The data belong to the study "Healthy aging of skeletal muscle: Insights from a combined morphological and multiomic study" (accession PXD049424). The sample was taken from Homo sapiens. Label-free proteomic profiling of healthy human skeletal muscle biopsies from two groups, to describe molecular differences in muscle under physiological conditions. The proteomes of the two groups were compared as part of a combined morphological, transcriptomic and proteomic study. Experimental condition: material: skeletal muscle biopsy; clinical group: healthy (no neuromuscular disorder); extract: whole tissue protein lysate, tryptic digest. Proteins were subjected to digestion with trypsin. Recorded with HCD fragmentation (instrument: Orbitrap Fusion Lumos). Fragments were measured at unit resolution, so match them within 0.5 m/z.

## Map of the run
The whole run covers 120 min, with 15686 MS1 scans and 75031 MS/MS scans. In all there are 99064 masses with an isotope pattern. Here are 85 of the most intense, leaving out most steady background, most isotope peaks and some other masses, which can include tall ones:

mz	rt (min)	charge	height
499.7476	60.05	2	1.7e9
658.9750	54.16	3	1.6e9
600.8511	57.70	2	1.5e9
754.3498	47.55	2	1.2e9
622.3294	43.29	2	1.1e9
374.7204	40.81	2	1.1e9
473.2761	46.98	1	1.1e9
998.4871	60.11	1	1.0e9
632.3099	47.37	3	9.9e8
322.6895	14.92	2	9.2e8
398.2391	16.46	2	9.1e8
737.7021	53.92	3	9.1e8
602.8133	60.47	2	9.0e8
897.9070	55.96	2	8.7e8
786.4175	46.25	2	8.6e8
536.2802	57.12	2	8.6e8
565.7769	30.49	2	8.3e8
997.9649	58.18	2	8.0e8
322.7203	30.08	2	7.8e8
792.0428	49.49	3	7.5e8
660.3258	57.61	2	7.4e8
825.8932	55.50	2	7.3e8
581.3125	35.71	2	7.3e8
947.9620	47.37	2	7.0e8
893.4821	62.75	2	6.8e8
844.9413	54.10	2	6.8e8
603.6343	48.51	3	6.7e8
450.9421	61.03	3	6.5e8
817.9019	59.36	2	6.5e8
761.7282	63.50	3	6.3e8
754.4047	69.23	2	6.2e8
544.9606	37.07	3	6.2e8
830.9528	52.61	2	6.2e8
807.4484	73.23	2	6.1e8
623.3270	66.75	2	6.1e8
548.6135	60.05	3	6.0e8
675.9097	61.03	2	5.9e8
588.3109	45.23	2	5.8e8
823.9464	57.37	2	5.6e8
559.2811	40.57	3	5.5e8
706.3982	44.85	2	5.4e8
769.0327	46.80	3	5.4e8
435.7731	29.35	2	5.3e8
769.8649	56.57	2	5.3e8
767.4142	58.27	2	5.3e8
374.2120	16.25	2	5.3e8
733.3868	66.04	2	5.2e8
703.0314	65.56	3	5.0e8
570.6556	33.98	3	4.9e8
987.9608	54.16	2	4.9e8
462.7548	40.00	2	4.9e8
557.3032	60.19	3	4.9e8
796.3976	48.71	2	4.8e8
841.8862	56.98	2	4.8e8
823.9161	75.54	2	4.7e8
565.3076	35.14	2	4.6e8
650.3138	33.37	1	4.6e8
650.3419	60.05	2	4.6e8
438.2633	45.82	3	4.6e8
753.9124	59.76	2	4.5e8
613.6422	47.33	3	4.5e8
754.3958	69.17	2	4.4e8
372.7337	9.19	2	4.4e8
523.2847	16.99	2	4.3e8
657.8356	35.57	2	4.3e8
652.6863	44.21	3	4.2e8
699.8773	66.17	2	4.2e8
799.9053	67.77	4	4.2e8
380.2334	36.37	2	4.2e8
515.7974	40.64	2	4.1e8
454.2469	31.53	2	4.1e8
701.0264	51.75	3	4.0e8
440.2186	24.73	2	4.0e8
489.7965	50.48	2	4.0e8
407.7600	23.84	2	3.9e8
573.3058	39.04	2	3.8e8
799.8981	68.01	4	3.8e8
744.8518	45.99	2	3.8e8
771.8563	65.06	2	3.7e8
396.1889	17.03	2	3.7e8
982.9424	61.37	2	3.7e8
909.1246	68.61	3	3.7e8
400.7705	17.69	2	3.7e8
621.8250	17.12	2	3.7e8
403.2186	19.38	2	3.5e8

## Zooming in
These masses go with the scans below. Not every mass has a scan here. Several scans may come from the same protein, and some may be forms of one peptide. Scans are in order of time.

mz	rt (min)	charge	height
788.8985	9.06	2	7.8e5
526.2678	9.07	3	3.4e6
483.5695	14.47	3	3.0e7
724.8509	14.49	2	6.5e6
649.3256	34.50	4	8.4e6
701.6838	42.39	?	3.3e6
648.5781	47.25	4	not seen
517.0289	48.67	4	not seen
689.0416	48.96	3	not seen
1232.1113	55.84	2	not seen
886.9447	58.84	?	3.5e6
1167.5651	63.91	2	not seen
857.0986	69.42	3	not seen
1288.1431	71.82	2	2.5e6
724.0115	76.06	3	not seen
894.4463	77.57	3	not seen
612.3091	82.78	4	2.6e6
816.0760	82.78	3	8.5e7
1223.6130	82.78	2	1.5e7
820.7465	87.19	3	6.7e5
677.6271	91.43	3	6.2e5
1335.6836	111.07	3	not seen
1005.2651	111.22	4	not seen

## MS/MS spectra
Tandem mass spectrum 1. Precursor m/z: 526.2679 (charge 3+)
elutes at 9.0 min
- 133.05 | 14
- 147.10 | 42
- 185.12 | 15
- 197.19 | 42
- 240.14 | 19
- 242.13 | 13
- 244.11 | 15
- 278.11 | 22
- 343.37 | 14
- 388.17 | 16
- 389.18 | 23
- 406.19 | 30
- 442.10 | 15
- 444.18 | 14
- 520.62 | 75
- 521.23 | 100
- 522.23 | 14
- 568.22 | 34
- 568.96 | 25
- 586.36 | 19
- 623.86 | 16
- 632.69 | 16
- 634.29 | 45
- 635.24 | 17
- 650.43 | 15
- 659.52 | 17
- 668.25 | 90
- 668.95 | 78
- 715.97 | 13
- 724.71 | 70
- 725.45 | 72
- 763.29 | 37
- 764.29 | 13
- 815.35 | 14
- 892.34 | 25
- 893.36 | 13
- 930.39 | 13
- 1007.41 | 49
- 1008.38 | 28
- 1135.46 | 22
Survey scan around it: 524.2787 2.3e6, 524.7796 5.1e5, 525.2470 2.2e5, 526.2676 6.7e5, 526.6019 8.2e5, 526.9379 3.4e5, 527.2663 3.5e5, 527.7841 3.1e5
Matched peaks: 147.10: y1, 242.13: b2, 278.11: y2, 343.37: b6^2, 388.17: y3-H2O, 389.18: y3-NH3, 406.19: y3, 442.10: b4, 520.62: prec-H2O^3, 521.23: y4, 522.23: y4 13C, 568.22: y9^2, 586.36: b10^2, 623.86: y10-H2O^2, 632.69: y10^2, 634.29: y5, 635.24: y5 13C, 650.43: b11^2, 668.25: y11^2, 715.97: b12^2 or y12-H2O^2, 724.71: y12^2, 763.29: y6, 764.29: y6 13C, 892.34: y7, 893.36: y7 13C, 1007.41: y8, 1008.38: y8 13C, 1135.46: y9
First choice: KIAEKDEEIDQMK
Estimated probability: 0.99

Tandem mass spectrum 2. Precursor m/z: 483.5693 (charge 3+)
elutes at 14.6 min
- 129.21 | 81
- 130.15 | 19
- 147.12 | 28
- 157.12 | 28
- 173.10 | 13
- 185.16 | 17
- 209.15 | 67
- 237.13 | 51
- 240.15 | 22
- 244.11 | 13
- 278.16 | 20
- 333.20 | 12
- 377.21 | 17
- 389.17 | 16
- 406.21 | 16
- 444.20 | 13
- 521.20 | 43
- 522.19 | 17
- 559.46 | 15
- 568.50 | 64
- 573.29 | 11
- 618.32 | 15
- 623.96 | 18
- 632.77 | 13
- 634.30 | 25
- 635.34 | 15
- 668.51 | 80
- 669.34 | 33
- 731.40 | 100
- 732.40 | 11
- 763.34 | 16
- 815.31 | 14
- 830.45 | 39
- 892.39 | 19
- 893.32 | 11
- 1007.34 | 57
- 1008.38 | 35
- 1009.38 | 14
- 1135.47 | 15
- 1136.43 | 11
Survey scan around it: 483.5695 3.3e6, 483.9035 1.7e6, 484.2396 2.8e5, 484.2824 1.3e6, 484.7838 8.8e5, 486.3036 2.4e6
Against scan 1, the neutral mass is about 128.10 Da lighter. Recurring here: that scan's y5, y6, y7, y8, y9, y9^2, y10^2 and y11^2.
Matched peaks: 147.12: y1, 157.12: a2, 185.16: b2, 278.16: y2, 389.17: y3-NH3, 406.21: y3, 521.20: y4, 559.46: y9-H2O^2, 568.50: y9^2, 623.96: y10-H2O^2, 632.77: y10^2, 634.30: y5, 668.51: y11^2, 763.34: y6, 815.31: b7, 892.39: y7, 893.32: y7 13C, 1007.34: y8, 1008.38: y8 13C, 1135.47: y9, 1136.43: y9 13C
First choice: IAEKDEEIDQMK
Estimated probability: 0.99

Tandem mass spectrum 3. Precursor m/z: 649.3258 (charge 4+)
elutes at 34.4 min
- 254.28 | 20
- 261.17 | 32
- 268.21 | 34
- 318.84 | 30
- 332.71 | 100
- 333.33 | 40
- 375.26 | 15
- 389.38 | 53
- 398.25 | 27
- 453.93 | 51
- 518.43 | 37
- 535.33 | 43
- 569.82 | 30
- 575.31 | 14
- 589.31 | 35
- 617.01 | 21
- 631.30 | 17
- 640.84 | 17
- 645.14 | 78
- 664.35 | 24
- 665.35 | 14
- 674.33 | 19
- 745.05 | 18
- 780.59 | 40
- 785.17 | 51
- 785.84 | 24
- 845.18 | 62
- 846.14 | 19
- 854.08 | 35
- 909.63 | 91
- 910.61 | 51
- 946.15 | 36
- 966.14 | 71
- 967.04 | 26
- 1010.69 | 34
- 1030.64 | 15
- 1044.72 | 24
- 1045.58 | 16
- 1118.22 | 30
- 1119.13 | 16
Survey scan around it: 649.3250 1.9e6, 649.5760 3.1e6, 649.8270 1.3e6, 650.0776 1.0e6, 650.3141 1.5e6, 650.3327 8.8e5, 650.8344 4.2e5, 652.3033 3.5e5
Matched peaks: 261.17: y2, 268.21: b4^2, 332.71: b5^2, 389.38: b6^2, 398.25: b3, 453.93: b7^2 or y12^3, 518.43: b8^2, 535.33: b4, 569.82: b14^3, 575.31: y5, 631.30: b16^3, 645.14: prec-H2O^4, 664.35: b5, 745.05: y13^2, 780.59: y14^2, 845.18: y15^2, 854.08: b14^2, 909.63: y16^2, 946.15: b16^2, 966.14: y17^2, 1010.69: b17^2, 1030.64: y18^2, 1118.22: b19^2
First choice: RIQHELEEAEERADIAESQVNK
Estimated probability: 0.99

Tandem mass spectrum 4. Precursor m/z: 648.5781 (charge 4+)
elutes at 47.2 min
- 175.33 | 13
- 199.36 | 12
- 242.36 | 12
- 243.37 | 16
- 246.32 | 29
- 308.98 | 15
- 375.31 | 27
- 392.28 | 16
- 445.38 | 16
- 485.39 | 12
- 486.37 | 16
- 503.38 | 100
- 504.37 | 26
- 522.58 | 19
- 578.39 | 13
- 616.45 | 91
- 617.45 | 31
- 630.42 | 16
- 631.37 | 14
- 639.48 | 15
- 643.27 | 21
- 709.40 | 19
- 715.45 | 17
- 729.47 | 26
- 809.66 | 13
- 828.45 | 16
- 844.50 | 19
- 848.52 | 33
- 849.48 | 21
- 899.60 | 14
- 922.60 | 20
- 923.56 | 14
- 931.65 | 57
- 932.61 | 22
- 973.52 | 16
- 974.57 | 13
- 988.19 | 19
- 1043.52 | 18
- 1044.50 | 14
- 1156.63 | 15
Matched peaks: 175.33: y1, 246.32: y2, 308.98: y5^2, 375.31: y3, 486.37: y4-NH3, 503.38: y4, 504.37: y4 13C, 522.58: b9^2, 616.45: y5, 617.45: y5 13C, 643.27: b11^2, 709.40: y12-H2O^2, 715.45: b6, 729.47: y6, 828.45: b7, 844.50: y7, 931.65: b16^2, 973.52: y8, 974.57: y8 13C, 1043.52: b9, 1044.50: b9 13C, 1156.63: b10
First choice: KKLETDISQIQ(+0.98)GEM(+15.99)EDIIQEAR
Estimated probability: 0.35
Runners-up: KKLETDISQIQGEM(+15.99)EDIIQEAR isolated at M+1 0.35; KKLETDISQ(+0.98)IQGEM(+15.99)EDIIQEAR 0.25

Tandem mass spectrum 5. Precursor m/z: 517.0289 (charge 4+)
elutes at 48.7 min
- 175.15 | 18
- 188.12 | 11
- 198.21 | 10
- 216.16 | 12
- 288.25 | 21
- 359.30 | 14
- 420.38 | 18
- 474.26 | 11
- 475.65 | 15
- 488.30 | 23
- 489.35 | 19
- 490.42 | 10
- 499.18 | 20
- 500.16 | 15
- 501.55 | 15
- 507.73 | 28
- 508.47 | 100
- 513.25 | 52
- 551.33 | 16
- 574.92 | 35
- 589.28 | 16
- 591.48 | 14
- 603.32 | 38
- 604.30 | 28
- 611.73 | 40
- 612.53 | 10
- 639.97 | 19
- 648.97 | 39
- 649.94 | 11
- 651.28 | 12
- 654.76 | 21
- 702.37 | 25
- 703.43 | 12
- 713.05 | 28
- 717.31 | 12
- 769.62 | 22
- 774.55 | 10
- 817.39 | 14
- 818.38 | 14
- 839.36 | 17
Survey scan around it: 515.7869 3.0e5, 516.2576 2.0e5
Matched peaks: 175.15: y1, 188.12: a2, 216.16: b2, 288.25: y2, 359.30: y3, 420.38: y7^2, 474.26: y4, 551.33: y14^3, 574.92: y15^3, 589.28: y5, 591.48: y10^2, 639.97: y11-H2O^2, 648.97: y11^2, 702.37: y6, 703.43: y6 13C, 713.05: y12^2, 769.62: y13^2, 839.36: y7
First choice: NTQAILKDTQLHLDDALR
Estimated probability: 0.85
Runners-up: NTQGILKETQLHLDDALR 0.05
The fragments do not clearly separate these candidates.

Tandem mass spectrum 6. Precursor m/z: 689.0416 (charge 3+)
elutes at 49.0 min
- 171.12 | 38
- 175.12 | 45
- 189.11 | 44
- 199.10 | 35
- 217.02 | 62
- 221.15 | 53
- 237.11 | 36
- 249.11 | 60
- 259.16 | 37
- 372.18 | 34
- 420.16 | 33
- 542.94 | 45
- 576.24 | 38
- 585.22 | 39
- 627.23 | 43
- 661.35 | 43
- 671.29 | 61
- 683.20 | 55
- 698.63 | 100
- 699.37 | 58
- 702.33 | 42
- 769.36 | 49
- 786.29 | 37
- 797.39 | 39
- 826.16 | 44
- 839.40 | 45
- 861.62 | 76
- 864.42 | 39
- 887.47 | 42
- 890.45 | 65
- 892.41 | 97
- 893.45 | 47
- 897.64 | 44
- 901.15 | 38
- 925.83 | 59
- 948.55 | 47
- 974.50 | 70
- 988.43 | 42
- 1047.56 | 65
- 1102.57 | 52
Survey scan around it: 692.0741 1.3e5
Matched peaks: 175.12: y1, 627.23: b6, 683.20: prec-H2O^3, 702.33: y6, 839.40: y7, 861.62: y15^2, 925.83: y16^2
First choice: NTQGILKETQLHLDDALR
Estimated probability: 0.35
Runners-up: NTQAILKDTQLHLDDALR 0.25; other 0.40
The fragments do not clearly separate these candidates.

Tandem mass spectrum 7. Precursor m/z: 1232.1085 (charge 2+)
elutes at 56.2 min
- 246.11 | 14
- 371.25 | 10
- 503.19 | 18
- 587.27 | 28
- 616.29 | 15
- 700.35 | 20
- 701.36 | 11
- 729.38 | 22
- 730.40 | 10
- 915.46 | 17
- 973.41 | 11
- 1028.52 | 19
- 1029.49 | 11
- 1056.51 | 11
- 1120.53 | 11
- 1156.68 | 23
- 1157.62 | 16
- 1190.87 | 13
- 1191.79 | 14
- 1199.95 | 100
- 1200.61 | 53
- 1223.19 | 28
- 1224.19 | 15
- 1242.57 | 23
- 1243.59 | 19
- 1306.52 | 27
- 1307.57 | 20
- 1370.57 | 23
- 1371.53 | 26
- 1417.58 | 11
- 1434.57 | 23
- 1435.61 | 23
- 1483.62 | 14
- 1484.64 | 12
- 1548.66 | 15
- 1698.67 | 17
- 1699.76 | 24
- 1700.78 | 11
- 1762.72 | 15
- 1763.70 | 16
Matched peaks: 246.11: y2, 371.25: b3, 503.19: y4, 587.27: b5, 616.29: y5, 700.35: b6, 701.36: b6 13C, 729.38: y6, 730.40: y6 13C, 915.46: b8, 973.41: y8, 1028.52: b9, 1029.49: b9 13C, 1120.53: y9, 1156.68: b10, 1157.62: b10 13C, 1306.52: y11, 1307.57: y11 13C, 1417.58: y12-NH3, 1434.57: y12, 1435.61: y12 13C, 1762.72: y15, 1763.70: y15 13C
First choice: KLETDISQIQGEM(+15.99)EDIIQEAR isolated at M+1
Estimated probability: 0.90

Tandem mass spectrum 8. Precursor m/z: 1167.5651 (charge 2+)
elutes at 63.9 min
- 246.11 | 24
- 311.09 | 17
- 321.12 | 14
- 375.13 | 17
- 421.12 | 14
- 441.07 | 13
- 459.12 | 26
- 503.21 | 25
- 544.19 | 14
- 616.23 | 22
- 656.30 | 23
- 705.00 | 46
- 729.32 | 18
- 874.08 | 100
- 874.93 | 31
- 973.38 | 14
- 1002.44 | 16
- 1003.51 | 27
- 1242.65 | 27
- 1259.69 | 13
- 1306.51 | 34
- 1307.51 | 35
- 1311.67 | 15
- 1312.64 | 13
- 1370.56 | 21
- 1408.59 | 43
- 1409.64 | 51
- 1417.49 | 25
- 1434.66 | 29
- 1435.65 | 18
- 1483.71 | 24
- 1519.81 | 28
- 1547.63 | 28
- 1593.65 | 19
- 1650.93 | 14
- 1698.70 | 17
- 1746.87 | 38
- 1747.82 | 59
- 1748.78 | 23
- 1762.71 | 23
Matched peaks: 246.11: y2, 375.13: y3, 441.07: b4-H2O, 459.12: b4, 503.21: y4, 544.19: a5, 616.23: y5, 729.32: y6, 973.38: y8, 1306.51: y11, 1417.49: y12-NH3, 1434.66: y12, 1435.65: y12 13C, 1547.63: y13, 1762.71: y15
First choice: LETDISQIQGEM(+15.99)EDIIQEAR
Estimated probability: 0.99

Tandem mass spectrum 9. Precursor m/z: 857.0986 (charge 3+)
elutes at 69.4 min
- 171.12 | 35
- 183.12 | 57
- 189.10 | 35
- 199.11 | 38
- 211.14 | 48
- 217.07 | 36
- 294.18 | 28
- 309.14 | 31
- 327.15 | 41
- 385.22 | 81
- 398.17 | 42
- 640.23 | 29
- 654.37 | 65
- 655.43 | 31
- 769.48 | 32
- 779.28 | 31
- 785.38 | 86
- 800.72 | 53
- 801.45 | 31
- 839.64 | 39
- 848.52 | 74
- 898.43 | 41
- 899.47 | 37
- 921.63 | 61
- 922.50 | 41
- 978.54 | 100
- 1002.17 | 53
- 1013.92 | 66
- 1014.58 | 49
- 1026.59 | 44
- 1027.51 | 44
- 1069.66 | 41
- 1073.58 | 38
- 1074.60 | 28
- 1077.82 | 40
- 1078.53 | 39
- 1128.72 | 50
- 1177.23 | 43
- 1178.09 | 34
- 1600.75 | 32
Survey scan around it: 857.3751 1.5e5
Matched peaks: 189.10: a2, 217.07: b2, 385.22: y3, 654.37: y6, 655.43: y6 13C, 769.48: y7, 785.38: y21^3, 800.72: y14^2, 898.43: y8, 921.63: y16^2, 1013.92: y18^2, 1026.59: y9, 1077.82: y19^2, 1128.72: y20^2, 1177.23: y21^2
First choice: SEPTQ(+0.98)ALELTEDDIKEDGIVPLR
Estimated probability: 0.30
Runners-up: other 0.70

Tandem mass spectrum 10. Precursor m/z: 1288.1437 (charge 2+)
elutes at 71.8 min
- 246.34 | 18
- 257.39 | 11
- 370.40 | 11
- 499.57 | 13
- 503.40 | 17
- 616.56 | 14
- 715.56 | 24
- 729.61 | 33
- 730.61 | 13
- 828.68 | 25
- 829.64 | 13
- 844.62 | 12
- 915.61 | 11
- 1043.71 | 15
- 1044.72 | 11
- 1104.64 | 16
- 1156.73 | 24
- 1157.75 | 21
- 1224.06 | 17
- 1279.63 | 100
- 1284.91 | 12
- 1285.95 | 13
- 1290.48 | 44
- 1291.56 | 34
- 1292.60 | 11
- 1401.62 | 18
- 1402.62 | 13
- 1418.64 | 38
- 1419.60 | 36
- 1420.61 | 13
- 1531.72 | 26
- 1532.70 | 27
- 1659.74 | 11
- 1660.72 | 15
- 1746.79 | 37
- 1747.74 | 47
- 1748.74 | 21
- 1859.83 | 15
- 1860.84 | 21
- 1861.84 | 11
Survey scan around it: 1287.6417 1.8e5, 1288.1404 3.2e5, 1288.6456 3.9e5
Against scan 8, the neutral mass is about 241.16 Da heavier. The peaks in common include scan 8's y2, y4, y5 and y6.
Matched peaks: 246.34: y2, 257.39: b2, 370.40: b3, 499.57: b4, 503.40: y4, 616.56: y5, 715.56: b6, 729.61: y6, 730.61: y6 13C, 828.68: b7, 829.64: b7 13C, 844.62: y7, 915.61: b8, 1043.71: b9, 1044.72: b9 13C, 1104.64: y9, 1156.73: b10, 1157.75: b10 13C, 1224.06: y21^2, 1279.63: prec-H2O^2, 1285.95: b11, 1290.48: y11, 1291.56: y11 13C, 1401.62: y12-H2O, 1402.62: y12-H2O 13C, 1532.70: y13, 1660.72: y14, 1747.74: y15, 1748.74: y15 13C, 1860.84: y16, 1861.84: y16 13C
First choice: KKLETDISQIQ(+0.98)GEMEDIIQEAR
Estimated probability: 0.55
Runners-up: KKLETDISQ(+0.98)IQGEMEDIIQEAR 0.25; KKLETDISQIQGEMEDIIQEAR isolated at M+1 0.15

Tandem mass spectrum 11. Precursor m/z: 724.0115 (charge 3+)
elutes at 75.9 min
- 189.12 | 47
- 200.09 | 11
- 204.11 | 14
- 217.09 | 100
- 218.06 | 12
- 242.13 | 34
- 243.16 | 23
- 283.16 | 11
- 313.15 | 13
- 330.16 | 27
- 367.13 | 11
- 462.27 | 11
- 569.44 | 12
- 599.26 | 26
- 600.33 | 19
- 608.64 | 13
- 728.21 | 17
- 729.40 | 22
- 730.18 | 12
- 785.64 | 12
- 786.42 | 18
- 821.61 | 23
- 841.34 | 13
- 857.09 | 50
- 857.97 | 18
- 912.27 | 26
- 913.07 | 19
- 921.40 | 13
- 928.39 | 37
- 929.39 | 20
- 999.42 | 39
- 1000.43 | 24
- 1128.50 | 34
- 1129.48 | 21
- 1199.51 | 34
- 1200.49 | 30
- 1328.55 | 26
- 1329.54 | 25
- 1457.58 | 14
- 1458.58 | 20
Matched peaks: 189.12: a2, 204.11: y2, 217.09: b2, 313.15: b3-NH3, 330.16: b3, 462.27: y4, 599.26: y5, 728.21: y6, 729.40: y13^2, 821.61: y15^2, 841.34: y7, 857.09: y16^2, 921.40: y17^2, 928.39: y8, 929.39: y8 13C, 999.42: y9, 1000.43: y9 13C, 1128.50: y10, 1129.48: y10 13C, 1199.51: y11, 1200.49: y11 13C, 1328.55: y12, 1457.58: y13
First choice: SELQAALEEAEASLEHEEGK
Estimated probability: 0.99

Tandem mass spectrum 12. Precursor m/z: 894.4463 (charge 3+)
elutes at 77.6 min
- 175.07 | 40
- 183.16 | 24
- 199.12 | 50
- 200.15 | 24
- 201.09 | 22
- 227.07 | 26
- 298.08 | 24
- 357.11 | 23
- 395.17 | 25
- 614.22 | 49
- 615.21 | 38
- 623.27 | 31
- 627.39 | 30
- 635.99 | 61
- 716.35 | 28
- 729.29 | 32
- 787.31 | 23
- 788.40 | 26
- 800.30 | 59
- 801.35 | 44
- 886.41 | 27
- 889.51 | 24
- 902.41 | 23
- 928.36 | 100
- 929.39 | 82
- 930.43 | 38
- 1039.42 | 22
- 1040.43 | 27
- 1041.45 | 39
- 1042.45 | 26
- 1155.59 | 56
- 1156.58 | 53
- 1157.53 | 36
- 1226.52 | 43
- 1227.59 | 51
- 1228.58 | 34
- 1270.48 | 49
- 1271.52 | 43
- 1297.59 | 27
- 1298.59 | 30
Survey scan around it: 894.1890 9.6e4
Matched peaks: 175.07: y1, 199.12: a2, 227.07: b2, 614.22: y4, 635.99: b11^2, 729.29: y5, 800.30: y6, 928.36: y7, 1041.45: y8, 1042.45: y8 13C, 1227.59: y10, 1228.58: y10 13C, 1270.48: b11, 1271.52: b11 13C, 1298.59: y11
First choice: LLNNGDKWEAEIAAN(+0.98)IQADYLYR
Estimated probability: 0.30
Runners-up: LLNNGDKWEAEIAANIQ(+0.98)ADYLYR 0.25; LLNN(+0.98)GDKWEAEIAANIQADYLYR 0.25; LLNNGDKWEAEIAANIQADYLYR isolated at M+1 0.05

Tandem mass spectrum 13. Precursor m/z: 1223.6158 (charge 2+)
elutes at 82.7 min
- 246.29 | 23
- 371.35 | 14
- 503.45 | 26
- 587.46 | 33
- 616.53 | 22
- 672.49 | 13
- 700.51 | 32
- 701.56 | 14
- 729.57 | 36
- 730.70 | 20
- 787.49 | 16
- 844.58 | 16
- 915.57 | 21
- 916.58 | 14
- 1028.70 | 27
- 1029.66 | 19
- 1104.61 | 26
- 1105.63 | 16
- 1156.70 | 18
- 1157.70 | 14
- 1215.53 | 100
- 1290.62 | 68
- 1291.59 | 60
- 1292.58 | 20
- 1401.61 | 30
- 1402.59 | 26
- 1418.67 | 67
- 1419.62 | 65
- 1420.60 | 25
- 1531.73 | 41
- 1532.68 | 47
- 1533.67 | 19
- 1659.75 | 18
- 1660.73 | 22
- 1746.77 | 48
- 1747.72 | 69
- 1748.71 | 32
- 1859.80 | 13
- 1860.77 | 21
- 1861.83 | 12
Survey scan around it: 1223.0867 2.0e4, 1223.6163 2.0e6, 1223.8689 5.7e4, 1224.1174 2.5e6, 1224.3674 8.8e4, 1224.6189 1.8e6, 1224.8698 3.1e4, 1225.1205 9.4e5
Against scan 8, the neutral mass is about 112.10 Da heavier. Recurring here: scan 8's y2, y4, y5 and y6. Shifted by that mass: that scan's y11 to 1418.67 (y12 here), y13 to 1659.75 (y14 here).
Matched peaks: 246.29: y2, 371.35: b3, 503.45: y4, 587.46: b5, 616.53: y5, 672.49: a6, 700.51: b6, 701.56: b6 13C, 729.57: y6, 730.70: y6 13C, 787.49: b7, 844.58: y7, 915.57: b8, 916.58: b8 13C, 1028.70: b9, 1029.66: b9 13C, 1104.61: y9, 1105.63: y9 13C, 1156.70: b10, 1157.70: b10 13C, 1215.53: prec-NH3^2, 1290.62: y11, 1291.59: y11 13C, 1418.67: y12, 1419.62: y12 13C, 1531.73: y13, 1532.68: y13 13C, 1659.75: y14, 1660.73: y14 13C, 1746.77: y15
First choice: KLETDISQIQGEMEDIIQEAR
Estimated probability: 0.99

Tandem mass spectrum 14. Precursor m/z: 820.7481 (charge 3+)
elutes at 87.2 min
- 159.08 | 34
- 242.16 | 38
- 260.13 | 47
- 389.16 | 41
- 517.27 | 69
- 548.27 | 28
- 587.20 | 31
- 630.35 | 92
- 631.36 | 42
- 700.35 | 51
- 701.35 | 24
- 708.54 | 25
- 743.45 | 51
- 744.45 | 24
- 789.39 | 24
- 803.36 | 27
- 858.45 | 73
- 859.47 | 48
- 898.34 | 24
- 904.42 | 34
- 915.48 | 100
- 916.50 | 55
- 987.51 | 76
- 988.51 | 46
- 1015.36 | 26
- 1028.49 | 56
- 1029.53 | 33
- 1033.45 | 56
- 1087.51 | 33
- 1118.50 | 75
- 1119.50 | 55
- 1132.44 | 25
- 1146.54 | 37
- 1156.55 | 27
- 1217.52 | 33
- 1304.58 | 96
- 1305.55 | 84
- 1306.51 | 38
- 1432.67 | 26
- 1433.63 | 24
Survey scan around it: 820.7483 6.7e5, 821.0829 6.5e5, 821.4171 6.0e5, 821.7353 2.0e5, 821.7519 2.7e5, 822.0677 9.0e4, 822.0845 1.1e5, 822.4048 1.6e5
Relative to scan 13, this peptide measures about 14.01 Da heavier. Recurring here: that scan's b5, b6, b8, b9 and b10. Moved by the same mass: that scan's y2 to 260.13, y4 to 517.27, y5 to 630.35, y6 to 743.45, y7 to 858.45.
Matched peaks: 242.16: b2, 260.13: y2, 389.16: y3, 517.27: y4, 587.20: b5, 630.35: y5, 631.36: y5 13C, 700.35: b6, 701.35: b6 13C, 708.54: y12-NH3^2, 743.45: y6, 744.45: y6 13C, 858.45: y7, 898.34: b8-NH3, 915.48: b8, 916.50: b8 13C, 987.51: y8, 988.51: y8 13C, 1028.49: b9, 1029.53: b9 13C, 1118.50: y9, 1119.50: y9 13C, 1156.55: b10, 1304.58: y11, 1305.55: y11 13C, 1432.67: y12, 1433.63: y12 13C
First choice: KLETDISQIQGEMEDIIQEAR(+14.02)
Estimated probability: 0.75
Runners-up: KLETDISQIQGEMEDIIQE(+14.02)AR 0.15
The peaks do not settle the modification site.

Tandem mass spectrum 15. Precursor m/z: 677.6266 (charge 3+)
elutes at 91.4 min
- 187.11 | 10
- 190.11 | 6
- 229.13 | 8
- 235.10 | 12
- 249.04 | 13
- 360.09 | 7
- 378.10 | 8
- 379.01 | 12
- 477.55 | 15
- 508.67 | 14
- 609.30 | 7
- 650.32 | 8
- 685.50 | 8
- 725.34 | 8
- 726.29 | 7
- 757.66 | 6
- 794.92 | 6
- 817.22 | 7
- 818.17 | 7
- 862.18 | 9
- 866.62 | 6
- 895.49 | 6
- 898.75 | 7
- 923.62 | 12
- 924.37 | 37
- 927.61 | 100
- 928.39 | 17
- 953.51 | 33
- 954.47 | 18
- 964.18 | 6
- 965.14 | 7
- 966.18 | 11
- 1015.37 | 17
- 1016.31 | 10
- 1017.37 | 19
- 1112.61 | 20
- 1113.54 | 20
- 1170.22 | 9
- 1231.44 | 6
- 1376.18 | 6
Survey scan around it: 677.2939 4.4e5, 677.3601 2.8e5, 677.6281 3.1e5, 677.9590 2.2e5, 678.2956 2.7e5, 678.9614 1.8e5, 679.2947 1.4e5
Matched peaks: no assignments
First choice: not identified

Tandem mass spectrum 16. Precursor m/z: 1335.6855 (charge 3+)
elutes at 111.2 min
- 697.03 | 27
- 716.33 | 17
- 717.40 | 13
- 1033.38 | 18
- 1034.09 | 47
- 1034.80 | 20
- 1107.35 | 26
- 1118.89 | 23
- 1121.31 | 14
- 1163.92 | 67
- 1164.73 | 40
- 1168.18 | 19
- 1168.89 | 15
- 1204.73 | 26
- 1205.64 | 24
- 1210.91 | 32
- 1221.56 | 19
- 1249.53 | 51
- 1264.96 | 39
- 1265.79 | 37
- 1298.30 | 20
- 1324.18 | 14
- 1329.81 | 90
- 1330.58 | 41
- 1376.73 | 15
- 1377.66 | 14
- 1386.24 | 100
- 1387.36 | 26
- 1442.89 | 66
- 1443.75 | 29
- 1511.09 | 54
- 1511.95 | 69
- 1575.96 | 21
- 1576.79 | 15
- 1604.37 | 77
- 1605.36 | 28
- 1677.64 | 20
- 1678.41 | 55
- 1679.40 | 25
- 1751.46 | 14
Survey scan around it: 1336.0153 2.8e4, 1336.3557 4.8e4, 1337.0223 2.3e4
Matched peaks: no assignments
First choice: no reliable match

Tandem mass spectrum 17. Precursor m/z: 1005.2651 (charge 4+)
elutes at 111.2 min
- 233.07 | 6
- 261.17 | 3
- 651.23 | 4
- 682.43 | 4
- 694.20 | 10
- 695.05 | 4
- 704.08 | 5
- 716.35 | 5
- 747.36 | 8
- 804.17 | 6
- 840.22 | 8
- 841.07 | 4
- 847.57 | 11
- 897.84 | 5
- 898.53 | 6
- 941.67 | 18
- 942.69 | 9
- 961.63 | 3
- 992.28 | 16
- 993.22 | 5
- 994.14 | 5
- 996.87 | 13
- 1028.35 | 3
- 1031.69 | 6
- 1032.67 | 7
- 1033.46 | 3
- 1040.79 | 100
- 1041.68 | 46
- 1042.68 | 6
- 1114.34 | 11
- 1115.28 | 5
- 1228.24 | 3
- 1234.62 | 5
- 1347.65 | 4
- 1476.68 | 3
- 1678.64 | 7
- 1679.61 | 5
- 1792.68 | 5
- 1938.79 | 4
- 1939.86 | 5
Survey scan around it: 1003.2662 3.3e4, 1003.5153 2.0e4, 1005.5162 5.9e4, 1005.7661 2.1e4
Matched peaks: 233.07: a2, 261.17: b2, 651.23: b5, 694.20: y18^3, 704.08: y11^2, 716.35: y6, 747.36: y12^2, 804.17: y13^2, 847.57: y14^2, 941.67: y16^2, 992.28: y17^2, 1031.69: y18-H2O^2, 1040.79: y18^2, 1114.34: y19^2, 1228.24: y21^2, 1234.62: b10, 1347.65: b11, 1476.68: b12, 1678.64: b14, 1679.61: b14 13C, 1792.68: b31^2, 1938.79: b16, 1939.86: b16 13C
First choice: LFDQFFGEHLLESDLFPTSTSLSPFYLR(+14.02)PPSFLR
Estimated probability: 0.80
Runners-up: other 0.20

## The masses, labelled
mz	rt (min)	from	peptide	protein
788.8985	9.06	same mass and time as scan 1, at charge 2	KIAEKDEEIDQMK	MYH1
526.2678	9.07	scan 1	KIAEKDEEIDQMK	MYH1
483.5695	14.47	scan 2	IAEKDEEIDQMK	MYH1
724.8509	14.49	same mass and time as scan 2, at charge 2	IAEKDEEIDQMK	MYH1
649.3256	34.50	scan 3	RIQHELEEAEERADIAESQVNK	MYH1
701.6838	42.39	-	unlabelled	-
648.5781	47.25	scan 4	KKLETDISQIQ(+0.98)GEM(+15.99)EDIIQEAR (modification uncertain)	MYH1
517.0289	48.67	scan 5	NTQAILKDTQLHLDDALR	MYH1
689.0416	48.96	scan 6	NTQGILKETQLHLDDALR (only a guess)	-
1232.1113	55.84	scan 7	KLETDISQIQGEM(+15.99)EDIIQEAR isolated at M+1	MYH1
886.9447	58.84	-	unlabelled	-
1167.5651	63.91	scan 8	LETDISQIQGEM(+15.99)EDIIQEAR	MYH1
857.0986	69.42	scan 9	SEPTQ(+0.98)ALELTEDDIKEDGIVPLR (only a guess)	TXNL1, if the peptide is right
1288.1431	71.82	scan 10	KKLETDISQIQ(+0.98)GEMEDIIQEAR (modification uncertain)	MYH1
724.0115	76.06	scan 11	SELQAALEEAEASLEHEEGK	MYH1
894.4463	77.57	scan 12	LLNNGDKWEAEIAAN(+0.98)IQADYLYR (modification uncertain)	NDUFS8
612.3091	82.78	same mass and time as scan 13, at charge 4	KLETDISQIQGEMEDIIQEAR	MYH1
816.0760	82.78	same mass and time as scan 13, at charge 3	KLETDISQIQGEMEDIIQEAR	MYH1
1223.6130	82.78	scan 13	KLETDISQIQGEMEDIIQEAR	MYH1
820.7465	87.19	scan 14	KLETDISQIQGEMEDIIQEAR(+14.02) (site uncertain)	MYH1
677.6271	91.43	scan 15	unlabelled	-
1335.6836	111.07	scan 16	unlabelled	-
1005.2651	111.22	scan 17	LFDQFFGEHLLESDLFPTSTSLSPFYLR(+14.02)PPSFLR (uncertain)	CRYAB, if the peptide is right

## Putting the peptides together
- Scans 1, 2, 3, 4, 5, 7, 8, 10, 11, 13 and 14: 8 peptides of Myosin-1 (MYH1, P12882). These scans cover residues 1542-1561, 1579-1591, 1649-1666, 1732-1753 and 1902-1923 of its 1939 residues.